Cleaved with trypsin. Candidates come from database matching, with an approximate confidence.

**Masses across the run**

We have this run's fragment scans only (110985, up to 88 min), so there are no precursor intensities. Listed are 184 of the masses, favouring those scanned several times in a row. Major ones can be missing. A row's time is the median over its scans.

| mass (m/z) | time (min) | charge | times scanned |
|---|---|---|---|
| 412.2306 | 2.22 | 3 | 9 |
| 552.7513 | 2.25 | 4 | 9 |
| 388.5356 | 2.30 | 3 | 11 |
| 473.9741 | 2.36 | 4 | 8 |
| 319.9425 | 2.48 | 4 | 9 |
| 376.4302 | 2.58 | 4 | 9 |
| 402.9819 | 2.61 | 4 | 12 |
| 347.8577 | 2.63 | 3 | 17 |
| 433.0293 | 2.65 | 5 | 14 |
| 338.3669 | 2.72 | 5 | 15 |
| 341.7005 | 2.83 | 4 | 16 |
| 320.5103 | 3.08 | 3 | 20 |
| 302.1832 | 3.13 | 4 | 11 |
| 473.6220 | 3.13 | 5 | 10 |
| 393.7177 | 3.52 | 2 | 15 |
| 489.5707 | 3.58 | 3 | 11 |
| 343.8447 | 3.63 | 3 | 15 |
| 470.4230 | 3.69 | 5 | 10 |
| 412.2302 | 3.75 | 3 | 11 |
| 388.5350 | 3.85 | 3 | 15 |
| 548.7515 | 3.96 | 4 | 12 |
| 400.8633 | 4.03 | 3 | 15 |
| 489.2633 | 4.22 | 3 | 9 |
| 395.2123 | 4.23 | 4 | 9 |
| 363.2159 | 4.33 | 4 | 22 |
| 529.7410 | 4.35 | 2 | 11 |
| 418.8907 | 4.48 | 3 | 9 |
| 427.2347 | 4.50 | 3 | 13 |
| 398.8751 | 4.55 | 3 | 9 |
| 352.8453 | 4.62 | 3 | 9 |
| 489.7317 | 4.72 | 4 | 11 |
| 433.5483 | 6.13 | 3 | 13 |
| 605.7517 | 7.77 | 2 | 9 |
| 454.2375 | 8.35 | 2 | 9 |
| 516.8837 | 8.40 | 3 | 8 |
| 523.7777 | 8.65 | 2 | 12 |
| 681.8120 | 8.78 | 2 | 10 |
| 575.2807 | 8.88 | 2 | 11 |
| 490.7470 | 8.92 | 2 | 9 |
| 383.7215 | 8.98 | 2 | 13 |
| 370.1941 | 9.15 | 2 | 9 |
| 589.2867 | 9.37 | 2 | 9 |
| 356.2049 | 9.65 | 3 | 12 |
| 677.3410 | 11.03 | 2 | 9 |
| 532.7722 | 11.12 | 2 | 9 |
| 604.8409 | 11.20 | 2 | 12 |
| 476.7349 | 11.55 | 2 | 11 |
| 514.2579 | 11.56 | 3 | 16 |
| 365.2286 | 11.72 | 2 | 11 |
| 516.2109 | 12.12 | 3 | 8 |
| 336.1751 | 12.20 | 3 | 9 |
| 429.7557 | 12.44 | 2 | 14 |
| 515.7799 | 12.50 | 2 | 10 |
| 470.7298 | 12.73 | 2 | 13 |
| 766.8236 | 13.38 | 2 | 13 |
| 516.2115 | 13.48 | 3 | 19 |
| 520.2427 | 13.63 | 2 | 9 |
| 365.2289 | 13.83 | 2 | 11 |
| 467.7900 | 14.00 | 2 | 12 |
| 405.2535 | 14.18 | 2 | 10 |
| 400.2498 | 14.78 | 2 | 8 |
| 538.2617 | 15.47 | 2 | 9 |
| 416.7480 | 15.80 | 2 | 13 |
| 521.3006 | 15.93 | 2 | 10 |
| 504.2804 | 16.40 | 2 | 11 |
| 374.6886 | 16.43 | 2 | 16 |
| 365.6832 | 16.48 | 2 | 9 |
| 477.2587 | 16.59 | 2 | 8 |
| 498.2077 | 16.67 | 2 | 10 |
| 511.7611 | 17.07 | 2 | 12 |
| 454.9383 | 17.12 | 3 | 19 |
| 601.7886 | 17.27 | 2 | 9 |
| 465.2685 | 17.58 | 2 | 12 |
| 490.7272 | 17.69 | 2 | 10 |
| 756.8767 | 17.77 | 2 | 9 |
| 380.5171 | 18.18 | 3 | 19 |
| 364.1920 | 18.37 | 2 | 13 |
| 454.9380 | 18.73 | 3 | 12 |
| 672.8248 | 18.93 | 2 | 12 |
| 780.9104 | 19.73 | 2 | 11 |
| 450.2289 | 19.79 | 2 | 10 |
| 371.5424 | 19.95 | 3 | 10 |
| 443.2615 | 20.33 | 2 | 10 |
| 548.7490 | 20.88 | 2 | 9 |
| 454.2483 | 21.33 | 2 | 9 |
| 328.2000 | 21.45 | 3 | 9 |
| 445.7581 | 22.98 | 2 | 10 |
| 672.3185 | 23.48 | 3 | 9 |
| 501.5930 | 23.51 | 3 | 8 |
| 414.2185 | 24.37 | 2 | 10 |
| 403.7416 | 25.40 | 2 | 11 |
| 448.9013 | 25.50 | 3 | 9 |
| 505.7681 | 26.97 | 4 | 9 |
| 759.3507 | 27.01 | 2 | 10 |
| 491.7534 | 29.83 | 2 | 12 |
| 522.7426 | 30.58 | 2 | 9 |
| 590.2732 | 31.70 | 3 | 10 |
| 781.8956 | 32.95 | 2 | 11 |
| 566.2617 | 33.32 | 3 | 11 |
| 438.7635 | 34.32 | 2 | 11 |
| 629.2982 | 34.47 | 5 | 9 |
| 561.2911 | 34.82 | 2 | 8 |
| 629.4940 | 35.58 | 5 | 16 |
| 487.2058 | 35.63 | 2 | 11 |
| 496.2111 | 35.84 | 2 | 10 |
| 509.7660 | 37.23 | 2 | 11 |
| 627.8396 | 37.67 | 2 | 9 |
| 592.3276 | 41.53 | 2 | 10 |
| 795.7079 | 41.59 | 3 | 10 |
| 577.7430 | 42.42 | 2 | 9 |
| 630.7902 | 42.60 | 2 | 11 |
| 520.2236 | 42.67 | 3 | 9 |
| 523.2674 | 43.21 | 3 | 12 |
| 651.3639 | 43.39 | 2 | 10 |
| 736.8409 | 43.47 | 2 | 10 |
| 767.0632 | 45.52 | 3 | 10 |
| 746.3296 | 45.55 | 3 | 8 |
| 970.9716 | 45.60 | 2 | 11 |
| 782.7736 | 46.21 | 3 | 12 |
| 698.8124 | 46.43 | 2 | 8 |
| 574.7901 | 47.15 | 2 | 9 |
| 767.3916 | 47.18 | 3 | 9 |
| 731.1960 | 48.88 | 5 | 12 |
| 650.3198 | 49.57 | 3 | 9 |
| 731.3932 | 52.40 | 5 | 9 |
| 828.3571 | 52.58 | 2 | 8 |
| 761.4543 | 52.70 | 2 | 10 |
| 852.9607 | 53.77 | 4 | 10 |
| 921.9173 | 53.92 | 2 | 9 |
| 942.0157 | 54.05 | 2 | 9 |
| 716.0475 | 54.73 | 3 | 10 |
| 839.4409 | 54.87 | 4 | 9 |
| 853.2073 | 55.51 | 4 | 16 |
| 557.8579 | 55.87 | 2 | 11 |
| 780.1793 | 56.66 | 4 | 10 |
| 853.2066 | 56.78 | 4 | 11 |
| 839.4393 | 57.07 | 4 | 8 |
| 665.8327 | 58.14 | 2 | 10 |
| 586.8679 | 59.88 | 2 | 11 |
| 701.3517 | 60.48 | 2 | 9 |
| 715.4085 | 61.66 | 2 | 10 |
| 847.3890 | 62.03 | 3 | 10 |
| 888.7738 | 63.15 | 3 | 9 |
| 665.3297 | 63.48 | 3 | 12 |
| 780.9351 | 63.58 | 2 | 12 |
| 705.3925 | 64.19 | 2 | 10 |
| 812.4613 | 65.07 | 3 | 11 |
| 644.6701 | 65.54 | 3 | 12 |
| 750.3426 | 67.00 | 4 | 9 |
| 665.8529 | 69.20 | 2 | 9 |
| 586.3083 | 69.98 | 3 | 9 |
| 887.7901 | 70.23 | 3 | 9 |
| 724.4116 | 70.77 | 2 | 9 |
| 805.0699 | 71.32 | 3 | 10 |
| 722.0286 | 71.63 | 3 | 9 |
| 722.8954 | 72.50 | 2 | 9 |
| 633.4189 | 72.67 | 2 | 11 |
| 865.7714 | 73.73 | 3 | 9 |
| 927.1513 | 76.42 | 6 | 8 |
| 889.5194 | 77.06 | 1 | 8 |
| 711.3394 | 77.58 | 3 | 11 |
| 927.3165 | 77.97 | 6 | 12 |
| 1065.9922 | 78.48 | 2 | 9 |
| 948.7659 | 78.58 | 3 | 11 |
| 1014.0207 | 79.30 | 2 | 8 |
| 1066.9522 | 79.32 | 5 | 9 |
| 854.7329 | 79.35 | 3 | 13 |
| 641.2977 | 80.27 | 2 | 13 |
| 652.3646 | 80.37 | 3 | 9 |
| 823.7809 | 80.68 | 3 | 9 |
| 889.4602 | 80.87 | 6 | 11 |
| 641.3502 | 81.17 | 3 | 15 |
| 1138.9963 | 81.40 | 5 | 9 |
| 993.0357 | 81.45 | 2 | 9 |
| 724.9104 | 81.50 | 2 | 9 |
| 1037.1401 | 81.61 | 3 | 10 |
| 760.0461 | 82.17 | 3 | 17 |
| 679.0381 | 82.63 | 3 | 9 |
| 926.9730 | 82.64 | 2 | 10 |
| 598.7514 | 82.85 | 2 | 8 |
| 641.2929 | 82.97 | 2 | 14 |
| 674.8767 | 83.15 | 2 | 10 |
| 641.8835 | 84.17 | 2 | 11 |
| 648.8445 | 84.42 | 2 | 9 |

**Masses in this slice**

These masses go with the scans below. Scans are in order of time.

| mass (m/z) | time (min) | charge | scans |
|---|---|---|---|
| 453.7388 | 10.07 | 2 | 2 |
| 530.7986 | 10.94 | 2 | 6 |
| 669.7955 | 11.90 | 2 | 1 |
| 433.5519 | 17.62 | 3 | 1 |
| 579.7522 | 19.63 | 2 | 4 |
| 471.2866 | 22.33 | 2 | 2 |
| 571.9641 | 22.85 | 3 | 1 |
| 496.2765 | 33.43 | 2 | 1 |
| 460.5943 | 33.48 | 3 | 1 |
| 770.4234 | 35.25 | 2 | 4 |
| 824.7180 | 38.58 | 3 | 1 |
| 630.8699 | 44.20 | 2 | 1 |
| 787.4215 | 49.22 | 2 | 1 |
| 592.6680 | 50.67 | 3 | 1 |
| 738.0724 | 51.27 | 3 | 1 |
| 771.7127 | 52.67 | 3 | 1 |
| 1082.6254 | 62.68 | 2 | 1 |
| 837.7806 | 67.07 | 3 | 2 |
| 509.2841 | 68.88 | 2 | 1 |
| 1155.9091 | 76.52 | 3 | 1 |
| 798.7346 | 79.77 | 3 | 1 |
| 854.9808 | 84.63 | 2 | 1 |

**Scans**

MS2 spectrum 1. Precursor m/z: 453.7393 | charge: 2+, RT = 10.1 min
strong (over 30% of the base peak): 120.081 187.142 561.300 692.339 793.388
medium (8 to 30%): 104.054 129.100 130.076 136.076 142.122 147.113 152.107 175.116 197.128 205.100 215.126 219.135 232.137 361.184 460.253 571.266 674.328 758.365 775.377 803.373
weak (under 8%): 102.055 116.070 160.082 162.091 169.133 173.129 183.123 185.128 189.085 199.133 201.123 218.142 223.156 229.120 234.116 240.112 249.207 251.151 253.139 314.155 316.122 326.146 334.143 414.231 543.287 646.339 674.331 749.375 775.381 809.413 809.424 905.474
Matches:
1. LTMTVEGR [firm]
Assigned peaks:
ion	m/z
y1	175.116
y2	232.137
y3	361.184
y4	460.253
y5	561.300
y6	692.339
y7	793.388
y5-18	543.287
y6-18	674.328
y7-18	775.377
b2-18	197.128
a2	187.142
internal-TV-28	173.129
internal-TV	201.123
internal-VE	229.120
internal-TMT	334.143
imm(E)	102.055
imm(M)	104.054

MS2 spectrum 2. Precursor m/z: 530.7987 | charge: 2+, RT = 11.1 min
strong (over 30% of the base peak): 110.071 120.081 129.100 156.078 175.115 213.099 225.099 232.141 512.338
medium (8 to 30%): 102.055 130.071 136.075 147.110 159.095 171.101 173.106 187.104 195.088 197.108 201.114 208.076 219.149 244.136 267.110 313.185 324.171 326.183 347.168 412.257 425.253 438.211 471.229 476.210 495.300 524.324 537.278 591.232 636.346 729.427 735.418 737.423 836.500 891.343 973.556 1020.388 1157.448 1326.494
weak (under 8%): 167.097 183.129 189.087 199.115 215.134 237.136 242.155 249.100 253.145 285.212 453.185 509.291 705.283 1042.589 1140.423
Matches:
1. SHVNVVVIGH [firm]
Assigned peaks:
ion	m/z
y1	156.078
y2	213.099
y3	326.183
y4	425.253
y5	524.324
y7	737.423
y8	836.500
y9	973.556
b2	225.099
b3	324.171
b4	438.211
b5	537.278
b6	636.346
b7	735.418
y2-18	195.088
internal-HV	237.136
internal-VNVV	412.257
imm(H)	110.071

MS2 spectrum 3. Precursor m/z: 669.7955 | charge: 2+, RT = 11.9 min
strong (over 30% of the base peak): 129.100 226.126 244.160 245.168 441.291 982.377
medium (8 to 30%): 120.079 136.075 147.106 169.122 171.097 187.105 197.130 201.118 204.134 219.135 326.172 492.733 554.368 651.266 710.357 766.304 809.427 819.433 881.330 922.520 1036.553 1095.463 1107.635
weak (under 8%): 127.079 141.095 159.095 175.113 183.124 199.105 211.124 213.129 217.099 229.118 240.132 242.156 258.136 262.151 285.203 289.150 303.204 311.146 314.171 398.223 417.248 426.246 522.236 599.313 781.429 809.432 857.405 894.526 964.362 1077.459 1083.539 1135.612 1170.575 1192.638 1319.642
Matches:
1. GSVITDDEMESR [firm]
Assigned peaks:
ion	m/z
y2	262.151
y4	522.236
y6	766.304
y7	881.330
y8	982.377
y9	1095.463
y8-18	964.362

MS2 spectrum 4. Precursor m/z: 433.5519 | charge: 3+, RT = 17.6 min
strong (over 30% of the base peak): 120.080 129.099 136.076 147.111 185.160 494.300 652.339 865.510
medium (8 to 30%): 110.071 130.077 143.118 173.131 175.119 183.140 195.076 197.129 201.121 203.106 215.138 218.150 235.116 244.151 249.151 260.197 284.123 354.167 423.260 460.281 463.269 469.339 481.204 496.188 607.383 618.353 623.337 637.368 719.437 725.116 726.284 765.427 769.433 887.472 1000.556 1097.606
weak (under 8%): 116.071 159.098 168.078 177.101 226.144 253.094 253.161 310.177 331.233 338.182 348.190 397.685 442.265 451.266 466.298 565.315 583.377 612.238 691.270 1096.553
Matches:
1. IDHDMNIELAK [good]
Assigned peaks:
ion	m/z
y1	147.111
y2	218.150
y3	331.233
y4	460.281
b4	481.204
b5	612.238
b6	726.284
y4-18	442.265
a2	201.121
a3	338.182
imm(H)	110.071

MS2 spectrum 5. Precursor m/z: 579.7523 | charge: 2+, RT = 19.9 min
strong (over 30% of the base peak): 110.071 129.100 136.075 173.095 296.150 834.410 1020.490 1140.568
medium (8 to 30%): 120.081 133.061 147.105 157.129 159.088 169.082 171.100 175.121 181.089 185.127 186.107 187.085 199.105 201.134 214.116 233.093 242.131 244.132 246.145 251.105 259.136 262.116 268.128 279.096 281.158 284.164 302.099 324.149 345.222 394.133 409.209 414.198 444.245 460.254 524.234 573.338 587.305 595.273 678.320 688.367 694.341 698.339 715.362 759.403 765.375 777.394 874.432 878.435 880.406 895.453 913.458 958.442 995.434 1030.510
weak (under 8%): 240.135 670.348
Matches:
1. YDDAVADFDK [firm]
Assigned peaks:
ion	m/z
y3	409.209
y4	524.234
y5	595.273
y6	694.341
y7	765.375
y8	880.406
y9	995.434
b2	279.096
y2-18	244.132
a2	251.105
imm(F)	120.081
imm(Y)	136.075

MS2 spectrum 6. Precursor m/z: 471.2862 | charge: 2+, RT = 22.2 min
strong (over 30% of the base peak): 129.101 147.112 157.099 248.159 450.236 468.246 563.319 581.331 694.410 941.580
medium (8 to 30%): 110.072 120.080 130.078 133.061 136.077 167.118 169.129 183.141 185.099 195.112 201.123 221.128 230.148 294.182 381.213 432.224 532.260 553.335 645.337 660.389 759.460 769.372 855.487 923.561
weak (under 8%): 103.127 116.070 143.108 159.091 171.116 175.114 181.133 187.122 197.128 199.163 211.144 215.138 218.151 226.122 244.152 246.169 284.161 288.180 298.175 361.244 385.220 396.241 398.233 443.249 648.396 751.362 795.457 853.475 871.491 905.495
Matches:
1. [Delta:H(2)C(2)]-QALELLTK [speculative]
2. [Delta:H(2)C(2)]-QALELTLK [speculative]
The peaks leave doubt about the order of one residue pair.
Assigned peaks (best match):
ion	m/z
y1	147.112
y2	248.159
y3	361.244
b2	226.122
b4	468.246
b5	581.331
b6	694.410
b7	795.457
y1-18	129.101
y2-18	230.148
b4-18	450.236
b5-18	563.319
a5	553.335

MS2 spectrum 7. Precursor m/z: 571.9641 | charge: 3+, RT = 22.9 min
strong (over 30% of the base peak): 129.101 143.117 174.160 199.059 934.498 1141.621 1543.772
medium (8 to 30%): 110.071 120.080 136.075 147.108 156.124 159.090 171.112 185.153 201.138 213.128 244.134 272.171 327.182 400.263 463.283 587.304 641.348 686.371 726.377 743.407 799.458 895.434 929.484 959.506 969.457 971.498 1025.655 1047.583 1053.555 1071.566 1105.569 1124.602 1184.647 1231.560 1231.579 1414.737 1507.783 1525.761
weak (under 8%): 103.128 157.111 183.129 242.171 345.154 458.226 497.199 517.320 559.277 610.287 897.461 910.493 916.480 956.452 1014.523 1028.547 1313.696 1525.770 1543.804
Matches:
1. GIETEHLYEEIKPR [firm]
Assigned peaks:
ion	m/z
y2	272.171
y3	400.263
y7	934.498
y8	1047.583
y9	1184.647
y10	1313.696
y11	1414.737
y12	1543.772
b2	171.112
y7-18	916.480
y12-18	1525.761
a2	143.117
internal-ETEH	497.199
imm(H)	110.071
imm(Y)	136.075

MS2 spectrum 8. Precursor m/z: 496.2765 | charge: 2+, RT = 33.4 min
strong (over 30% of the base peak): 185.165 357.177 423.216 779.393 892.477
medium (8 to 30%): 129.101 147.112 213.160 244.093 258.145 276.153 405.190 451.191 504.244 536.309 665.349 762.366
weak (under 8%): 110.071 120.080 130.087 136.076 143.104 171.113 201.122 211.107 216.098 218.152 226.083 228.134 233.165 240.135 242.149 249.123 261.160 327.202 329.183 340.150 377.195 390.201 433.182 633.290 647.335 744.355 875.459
Matches:
1. VLNELFEK [firm]
Assigned peaks:
ion	m/z
y1	147.112
y2	276.153
y4	536.309
y5	665.349
y6	779.393
y6^2	390.201
y7	892.477
b2	213.160
b3	327.202
y1-18	129.101
y1-17	130.087
y2-18	258.145
y5-18	647.335
y6-17	762.366
a2	185.165
internal-NE-28	216.098
internal-NE-18	226.083
internal-LN	228.134
internal-LF-28	233.165
internal-NE	244.093
internal-LF	261.160
internal-LNE	357.177
internal-NELF	504.244
imm(F)	120.080

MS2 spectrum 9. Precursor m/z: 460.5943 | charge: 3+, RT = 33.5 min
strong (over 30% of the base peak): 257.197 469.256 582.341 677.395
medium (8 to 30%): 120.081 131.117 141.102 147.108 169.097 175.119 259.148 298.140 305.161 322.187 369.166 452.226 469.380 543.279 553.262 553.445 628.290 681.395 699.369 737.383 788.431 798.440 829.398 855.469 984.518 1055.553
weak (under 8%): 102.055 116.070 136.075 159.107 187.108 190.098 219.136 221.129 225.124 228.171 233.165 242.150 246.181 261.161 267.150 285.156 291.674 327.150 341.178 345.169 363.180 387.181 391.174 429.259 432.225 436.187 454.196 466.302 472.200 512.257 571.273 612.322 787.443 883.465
Matches:
1. VKPAESSVIFFR [firm]
Assigned peaks:
ion	m/z
y1	175.119
y2	322.187
y3	469.256
y4	582.341
y4^2	291.674
y7	855.469
y8	984.518
y9	1055.553
b2	228.171
b7	699.369
b8	798.440
y2-17	305.161
y3-17	452.226
internal-PA-28	141.102
internal-PA	169.097
internal-SV	187.108
internal-IF-28	233.165
internal-IF	261.161
internal-PAE	298.140
internal-PAESSV	571.273
imm(E)	102.055
imm(F)	120.081

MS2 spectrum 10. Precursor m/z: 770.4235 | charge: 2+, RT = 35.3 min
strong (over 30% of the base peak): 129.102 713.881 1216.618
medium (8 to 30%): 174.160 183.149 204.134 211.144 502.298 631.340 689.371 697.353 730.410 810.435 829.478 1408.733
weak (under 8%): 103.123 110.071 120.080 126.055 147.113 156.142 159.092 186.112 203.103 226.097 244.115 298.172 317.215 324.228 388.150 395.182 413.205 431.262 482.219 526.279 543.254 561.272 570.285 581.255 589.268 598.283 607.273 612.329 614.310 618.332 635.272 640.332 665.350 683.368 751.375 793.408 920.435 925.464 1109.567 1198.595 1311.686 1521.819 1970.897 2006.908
Matches:
1. IALSENS[Dehydrated]IVEANLGK [speculative]
2. IALS[Dehydrated]ENSIVEANLGK [speculative]
3. IALSE[Dehydrated]NSIVEANLGK [speculative]
The fragments leave the site open.
Assigned peaks (best match):
ion	m/z
y1	147.113
y2	204.134
y3	317.215
y4	431.262
y5	502.298
y6	631.340
y7	730.410
y14^2	713.881
b7	697.353
b8	810.435
y1-18	129.102
y6-17	614.310
y14-18	1408.733
b8-17	793.408

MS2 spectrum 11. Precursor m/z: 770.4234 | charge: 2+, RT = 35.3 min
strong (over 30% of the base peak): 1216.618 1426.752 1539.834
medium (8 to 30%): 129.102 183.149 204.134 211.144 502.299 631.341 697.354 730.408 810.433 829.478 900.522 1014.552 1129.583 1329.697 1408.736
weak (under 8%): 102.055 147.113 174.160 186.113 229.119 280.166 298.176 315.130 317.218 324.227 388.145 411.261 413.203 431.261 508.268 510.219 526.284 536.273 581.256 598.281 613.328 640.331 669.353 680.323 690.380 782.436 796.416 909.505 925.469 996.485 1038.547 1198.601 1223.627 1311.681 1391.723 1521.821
Matches:
1. IALSENS[Dehydrated]IVEANLGK [speculative]
2. IALS[Dehydrated]ENSIVEANLGK [speculative]
3. IALSE[Dehydrated]NSIVEANLGK [speculative]
The fragments leave the site open.
Assigned peaks (best match):
ion	m/z
y1	147.113
y2	204.134
y3	317.218
y4	431.261
y5	502.299
y6	631.341
y7	730.408
y14	1426.752
b7	697.354
b8	810.433
b9	909.505
b10	1038.547
b12	1223.627
y1-18	129.102
y6-18	613.328
y13-18^2	669.353
y14-18	1408.736
b7-17	680.323
a8	782.436
precursor	1539.834
internal-VE	229.119
internal-EAN	315.130
imm(E)	102.055

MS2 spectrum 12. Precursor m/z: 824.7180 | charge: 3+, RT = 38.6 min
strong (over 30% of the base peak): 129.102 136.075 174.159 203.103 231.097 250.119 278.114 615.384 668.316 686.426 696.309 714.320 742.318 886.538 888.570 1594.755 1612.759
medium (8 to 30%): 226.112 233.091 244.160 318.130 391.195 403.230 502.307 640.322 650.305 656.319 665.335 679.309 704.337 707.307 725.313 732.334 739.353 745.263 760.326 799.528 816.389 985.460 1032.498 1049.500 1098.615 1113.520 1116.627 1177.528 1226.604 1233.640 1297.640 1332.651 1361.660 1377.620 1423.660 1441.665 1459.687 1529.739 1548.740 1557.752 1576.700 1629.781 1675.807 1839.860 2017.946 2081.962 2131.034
Matches:
1. NYINQYSEVAIQMVM[Dioxidation]HM[Oxidation]QPK [speculative]
2. NYINQYSEVAIQM[Oxidation]VM[Dioxidation]HMQPK [speculative]
The fragments leave the site open.
Assigned peaks (best match):
ion	m/z
y5	656.319
y9	1177.528
y11	1361.660
y15	1839.860
y17	2081.962
b2	278.114
b3	391.195
b12	1423.660
y1-18	129.102
y8-64	985.460
y9-64	1113.520
y10-64	1226.604
y11-64	1297.640
y17-64	2017.946
y18-64	2131.034
a2	250.119
imm(Y)	136.075

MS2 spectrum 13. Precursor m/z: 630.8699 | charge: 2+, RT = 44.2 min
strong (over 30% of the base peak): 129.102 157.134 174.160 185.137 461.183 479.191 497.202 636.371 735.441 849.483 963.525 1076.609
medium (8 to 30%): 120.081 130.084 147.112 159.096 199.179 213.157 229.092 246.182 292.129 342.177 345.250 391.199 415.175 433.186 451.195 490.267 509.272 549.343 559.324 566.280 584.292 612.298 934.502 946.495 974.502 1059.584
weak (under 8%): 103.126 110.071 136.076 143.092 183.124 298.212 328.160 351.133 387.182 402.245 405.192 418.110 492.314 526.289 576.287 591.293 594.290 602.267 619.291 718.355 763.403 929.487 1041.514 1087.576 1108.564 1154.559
Matches:
1. ALINNVSGFVVK [firm]
Assigned peaks:
ion	m/z
y1	147.112
y2	246.182
y3	345.250
y4	492.314
y5	549.343
y6	636.371
y7	735.441
y8	849.483
y9	963.525
y10	1076.609
b3	298.212
b5	526.289
y1-18	129.102
y1-17	130.084
y9-17	946.495
y10-17	1059.584
b5-17	509.272
a2	157.134
internal-NN	229.092
internal-SGF	292.129
internal-NNV	328.160
internal-INN	342.177
internal-VSGF	391.199
imm(F)	120.081

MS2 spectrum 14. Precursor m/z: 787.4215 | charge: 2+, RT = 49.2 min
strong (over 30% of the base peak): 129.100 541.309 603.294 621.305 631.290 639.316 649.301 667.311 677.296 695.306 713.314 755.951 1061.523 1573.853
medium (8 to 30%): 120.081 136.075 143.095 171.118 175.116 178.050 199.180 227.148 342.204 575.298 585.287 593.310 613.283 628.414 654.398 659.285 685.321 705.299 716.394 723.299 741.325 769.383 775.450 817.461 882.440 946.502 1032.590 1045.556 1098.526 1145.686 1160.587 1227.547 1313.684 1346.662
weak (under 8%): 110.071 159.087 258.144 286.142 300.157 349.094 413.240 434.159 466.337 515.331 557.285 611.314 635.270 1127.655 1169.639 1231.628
Matches:
1. LLDAVDEYIPTPAR with an M+1 precursor [firm]
Assigned peaks:
ion	m/z
y1	175.116
y5	541.309
y6	654.398
y7	817.461
y8	946.502
y9	1061.523
y10	1160.587
y11	1231.628
y12	1346.662
b3	342.204
b4	413.240
a2	199.180
imm(Y)	136.075

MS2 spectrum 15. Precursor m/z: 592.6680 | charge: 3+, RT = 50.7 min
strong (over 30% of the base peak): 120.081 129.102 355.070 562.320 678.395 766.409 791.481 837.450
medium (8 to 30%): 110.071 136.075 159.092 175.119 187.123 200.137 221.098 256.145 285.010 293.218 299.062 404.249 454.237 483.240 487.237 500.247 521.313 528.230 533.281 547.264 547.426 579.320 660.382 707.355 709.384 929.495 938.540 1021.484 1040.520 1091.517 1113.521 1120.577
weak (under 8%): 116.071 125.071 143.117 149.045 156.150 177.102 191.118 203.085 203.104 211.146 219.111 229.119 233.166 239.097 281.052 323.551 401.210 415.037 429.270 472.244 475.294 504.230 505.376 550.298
Matches:
1. LGAIHSVIFAGFSAGSLK with an M+1 precursor [firm]
Assigned peaks:
ion	m/z
y4	404.249
y5	475.294
y6	562.320
y7	709.384
y8	766.409
y9	837.450
b6	579.320
b7	678.395
b8	791.481
b9	938.540
y1-18	129.102
b7-18	660.382
a2	143.117
imm(H)	110.071
imm(F)	120.081

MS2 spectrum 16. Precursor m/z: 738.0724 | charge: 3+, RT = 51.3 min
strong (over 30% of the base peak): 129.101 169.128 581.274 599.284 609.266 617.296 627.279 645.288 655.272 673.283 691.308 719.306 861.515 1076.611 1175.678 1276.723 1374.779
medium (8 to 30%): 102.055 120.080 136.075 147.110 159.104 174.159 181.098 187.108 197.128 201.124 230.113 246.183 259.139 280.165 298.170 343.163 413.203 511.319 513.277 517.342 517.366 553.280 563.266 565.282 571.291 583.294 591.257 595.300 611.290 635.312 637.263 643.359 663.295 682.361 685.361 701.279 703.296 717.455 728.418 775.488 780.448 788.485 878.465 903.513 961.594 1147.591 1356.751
Matches:
1. DLNLKPVVSVDEDASIATVVK [good]
Assigned peaks:
ion	m/z
y2	246.183
y5	517.342
y7	717.455
y8	788.485
y9	903.513
y11	1147.591
b3	343.163
b7	780.448
y1-18	129.101
y11-18^2	565.282
b8-18	861.515
a2	201.124
imm(E)	102.055

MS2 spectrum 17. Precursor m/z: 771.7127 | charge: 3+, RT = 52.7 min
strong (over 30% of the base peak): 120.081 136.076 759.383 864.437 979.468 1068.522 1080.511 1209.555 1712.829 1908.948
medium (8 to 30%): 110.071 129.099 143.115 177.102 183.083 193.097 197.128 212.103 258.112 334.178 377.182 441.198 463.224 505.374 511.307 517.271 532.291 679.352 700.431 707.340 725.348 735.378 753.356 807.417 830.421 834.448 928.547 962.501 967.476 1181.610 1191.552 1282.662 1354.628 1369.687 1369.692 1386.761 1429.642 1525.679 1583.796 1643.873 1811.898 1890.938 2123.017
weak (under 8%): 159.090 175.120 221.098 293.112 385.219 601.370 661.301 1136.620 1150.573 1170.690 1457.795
Matches:
1. EAGFPVEDVSTITHAPEMLGGR [firm]
Assigned peaks:
ion	m/z
y1	175.120
y7	759.383
y8	830.421
y9	967.476
y10	1068.522
y11	1181.610
y12	1282.662
y13	1369.687
y15	1583.796
y16	1712.829
y17	1811.898
y18	1908.948
b3	258.112
y4-17	385.219
y18-18	1890.938
internal-PVED	441.198
imm(H)	110.071
imm(F)	120.081

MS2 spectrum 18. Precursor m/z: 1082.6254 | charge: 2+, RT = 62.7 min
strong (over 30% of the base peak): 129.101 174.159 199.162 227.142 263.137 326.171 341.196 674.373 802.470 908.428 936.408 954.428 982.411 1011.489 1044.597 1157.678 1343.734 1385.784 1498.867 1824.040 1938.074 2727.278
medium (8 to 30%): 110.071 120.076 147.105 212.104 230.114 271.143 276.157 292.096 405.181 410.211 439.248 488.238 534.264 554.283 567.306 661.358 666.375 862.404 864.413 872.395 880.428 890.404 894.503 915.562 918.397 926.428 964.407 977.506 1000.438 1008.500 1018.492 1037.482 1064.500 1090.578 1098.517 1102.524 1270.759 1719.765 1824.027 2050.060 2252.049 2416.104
Matches:
1. ILNPEVIDLIELKPTSIEK [firm]
Assigned peaks:
ion	m/z
y2	276.157
y6	674.373
y7	802.470
y8	915.562
y9	1044.597
y10	1157.678
y11	1270.759
y12	1385.784
y13	1498.867
y16	1824.040
y17	1938.074
b5	567.306
b6	666.375
b8	894.503
y1-18	129.101
internal-PEV	326.171
internal-PEVID	554.283

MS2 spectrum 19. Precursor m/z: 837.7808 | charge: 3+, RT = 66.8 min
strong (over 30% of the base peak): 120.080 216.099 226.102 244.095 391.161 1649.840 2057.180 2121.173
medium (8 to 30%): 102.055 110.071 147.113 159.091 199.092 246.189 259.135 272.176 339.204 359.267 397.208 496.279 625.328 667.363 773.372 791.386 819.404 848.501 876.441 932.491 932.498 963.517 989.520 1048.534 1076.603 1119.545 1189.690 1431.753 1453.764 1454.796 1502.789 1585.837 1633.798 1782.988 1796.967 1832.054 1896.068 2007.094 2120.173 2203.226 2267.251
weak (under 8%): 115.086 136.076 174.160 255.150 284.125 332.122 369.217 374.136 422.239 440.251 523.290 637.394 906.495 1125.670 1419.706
Matches:
1. NEFPQLTVQHQLIDSAAM[Oxidation]ILVK [firm]
Assigned peaks:
ion	m/z
y1	147.113
y3	359.267
y8	848.501
y9	963.517
y10	1076.603
y11	1189.690
y13	1454.796
y16	1782.988
y17	1896.068
y19	2121.173
b2	244.095
b3	391.161
y18-17	2007.094
y19-64	2057.180
b3-17	374.136
a2	216.099
internal-PQL	339.204
internal-PQLT	440.251
imm(E)	102.055
imm(H)	110.071
imm(F)	120.080

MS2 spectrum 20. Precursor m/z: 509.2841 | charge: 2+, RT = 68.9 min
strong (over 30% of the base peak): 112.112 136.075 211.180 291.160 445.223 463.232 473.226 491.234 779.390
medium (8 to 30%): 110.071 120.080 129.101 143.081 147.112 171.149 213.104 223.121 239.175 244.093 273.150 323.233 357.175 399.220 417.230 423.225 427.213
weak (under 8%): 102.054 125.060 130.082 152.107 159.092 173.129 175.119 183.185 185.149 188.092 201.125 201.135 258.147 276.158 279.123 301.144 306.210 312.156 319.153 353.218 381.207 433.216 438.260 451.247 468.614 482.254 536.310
Against scan 8, this peptide measures about 26.02 Da heavier. The peaks in common include that scan's y1, y2, y4 and y6. Moved by the same mass: that scan's b2 to 239.175, b3 to 353.218.
Matches:
1. [Delta:H(2)C(2)]-VLNELFEK [fair]
Assigned peaks:
ion	m/z
y1	147.112
y2	276.158
y3	423.225
y4	536.310
y6	779.390
b2	239.175
b3	353.218
b4	482.254
y1-18	129.101
y2-18	258.147
a2	211.180
internal-LNE	357.175
imm(E)	102.054
imm(F)	120.080

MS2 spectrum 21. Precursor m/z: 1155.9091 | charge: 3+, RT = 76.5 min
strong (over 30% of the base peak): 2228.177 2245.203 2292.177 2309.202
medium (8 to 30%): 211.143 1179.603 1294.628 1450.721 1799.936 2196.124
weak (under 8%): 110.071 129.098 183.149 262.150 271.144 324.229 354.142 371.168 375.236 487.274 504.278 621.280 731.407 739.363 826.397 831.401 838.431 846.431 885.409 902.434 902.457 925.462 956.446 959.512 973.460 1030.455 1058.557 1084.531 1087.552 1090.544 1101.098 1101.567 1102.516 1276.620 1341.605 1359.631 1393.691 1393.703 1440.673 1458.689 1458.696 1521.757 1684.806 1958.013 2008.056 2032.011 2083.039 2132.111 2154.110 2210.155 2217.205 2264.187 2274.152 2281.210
Matches:
1. QNQYSPLAAEEQVPLIYAGVN[Deamidated]GYLDNIELSR [firm]
Assigned peaks:
ion	m/z
y2	262.150
y3	375.236
y4	504.278
y6	731.407
y7	846.431
y8	959.512
y10	1179.603
y11	1294.628
y12	1393.691
y13	1450.721
y14	1521.757
y15	1684.806
y18	2008.056
b3	371.168
b7	831.401
b8	902.434
b10	1102.516
b12	1359.631
b13	1458.689
y11-18	1276.620
b3-17	354.142
b8-17	885.409
b9-17	956.446
b12-18	1341.605
b13-18	1440.673
b20-18	2154.110
internal-PLI	324.229

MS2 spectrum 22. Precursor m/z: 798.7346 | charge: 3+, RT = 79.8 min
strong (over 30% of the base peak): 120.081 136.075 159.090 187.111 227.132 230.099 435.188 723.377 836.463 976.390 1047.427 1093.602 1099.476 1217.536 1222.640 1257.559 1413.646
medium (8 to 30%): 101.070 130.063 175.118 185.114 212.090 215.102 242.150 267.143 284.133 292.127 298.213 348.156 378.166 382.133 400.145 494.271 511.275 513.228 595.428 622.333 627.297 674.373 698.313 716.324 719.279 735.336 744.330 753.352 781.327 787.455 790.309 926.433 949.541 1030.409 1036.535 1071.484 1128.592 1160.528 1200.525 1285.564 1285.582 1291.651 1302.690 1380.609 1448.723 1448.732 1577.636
Matches:
1. DNTSILWNPEEGSLLTQFATR with an M+2 precursor [good]
Assigned peaks:
ion	m/z
y1	175.118
y4	494.271
y5	622.333
y6	723.377
y7	836.463
y8	949.541
y10	1093.602
y11	1222.640
y13	1448.732
b4-18	400.145
b5-18	513.228
b6-17	627.297
b8-18	926.433
imm(Q)	101.070
imm(F)	120.081
imm(W)	159.090

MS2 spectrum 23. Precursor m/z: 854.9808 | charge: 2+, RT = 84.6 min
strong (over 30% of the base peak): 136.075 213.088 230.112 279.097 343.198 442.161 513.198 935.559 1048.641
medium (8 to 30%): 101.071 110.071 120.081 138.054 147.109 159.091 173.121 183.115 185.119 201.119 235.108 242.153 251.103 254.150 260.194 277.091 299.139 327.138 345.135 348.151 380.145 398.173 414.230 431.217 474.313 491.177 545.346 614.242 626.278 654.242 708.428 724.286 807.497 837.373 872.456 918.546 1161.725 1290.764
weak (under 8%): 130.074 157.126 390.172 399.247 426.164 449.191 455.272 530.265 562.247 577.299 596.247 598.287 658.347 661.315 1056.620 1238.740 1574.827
Matches:
1. VTAM[Oxidation]ELLQVYATILK [firm]
Assigned peaks:
ion	m/z
y2	260.194
y6	708.428
y7	807.497
y8	935.559
y9	1048.641
y10	1161.725
y11	1290.764
b6	661.315
b2-18	183.115
b3-18	254.150
internal-M[Oxidation]EL	390.172
imm(Q)	101.071
imm(Y)	136.075

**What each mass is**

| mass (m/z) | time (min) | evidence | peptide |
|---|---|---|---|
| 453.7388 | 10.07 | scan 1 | LTMTVEGR |
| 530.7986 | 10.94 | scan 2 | SHVNVVVIGH |
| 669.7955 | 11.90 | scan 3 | GSVITDDEMESR |
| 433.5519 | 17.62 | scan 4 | IDHDMNIELAK |
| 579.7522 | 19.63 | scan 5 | YDDAVADFDK |
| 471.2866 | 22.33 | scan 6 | [Delta:H(2)C(2)]-QALELLTK (only a guess) |
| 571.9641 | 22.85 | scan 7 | GIETEHLYEEIKPR |
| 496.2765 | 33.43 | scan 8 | VLNELFEK |
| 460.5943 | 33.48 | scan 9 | VKPAESSVIFFR |
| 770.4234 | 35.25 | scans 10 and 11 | IALSENS[Dehydrated]IVEANLGK (site uncertain) |
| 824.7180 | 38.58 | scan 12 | NYINQYSEVAIQMVM[Dioxidation]HM[Oxidation]QPK (only a guess) |
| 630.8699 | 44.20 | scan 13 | ALINNVSGFVVK |
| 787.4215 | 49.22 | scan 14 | LLDAVDEYIPTPAR with an M+1 precursor |
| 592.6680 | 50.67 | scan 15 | LGAIHSVIFAGFSAGSLK with an M+1 precursor |
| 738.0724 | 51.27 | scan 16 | DLNLKPVVSVDEDASIATVVK |
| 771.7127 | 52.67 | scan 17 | EAGFPVEDVSTITHAPEMLGGR |
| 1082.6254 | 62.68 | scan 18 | ILNPEVIDLIELKPTSIEK |
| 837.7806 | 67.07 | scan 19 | NEFPQLTVQHQLIDSAAM[Oxidation]ILVK |
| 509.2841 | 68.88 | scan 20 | [Delta:H(2)C(2)]-VLNELFEK (uncertain) |
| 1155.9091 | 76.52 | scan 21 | QNQYSPLAAEEQVPLIYAGVN[Deamidated]GYLDNIELSR |
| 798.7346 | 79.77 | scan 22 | DNTSILWNPEEGSLLTQFATR with an M+2 precursor |
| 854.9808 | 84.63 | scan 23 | VTAM[Oxidation]ELLQVYATILK |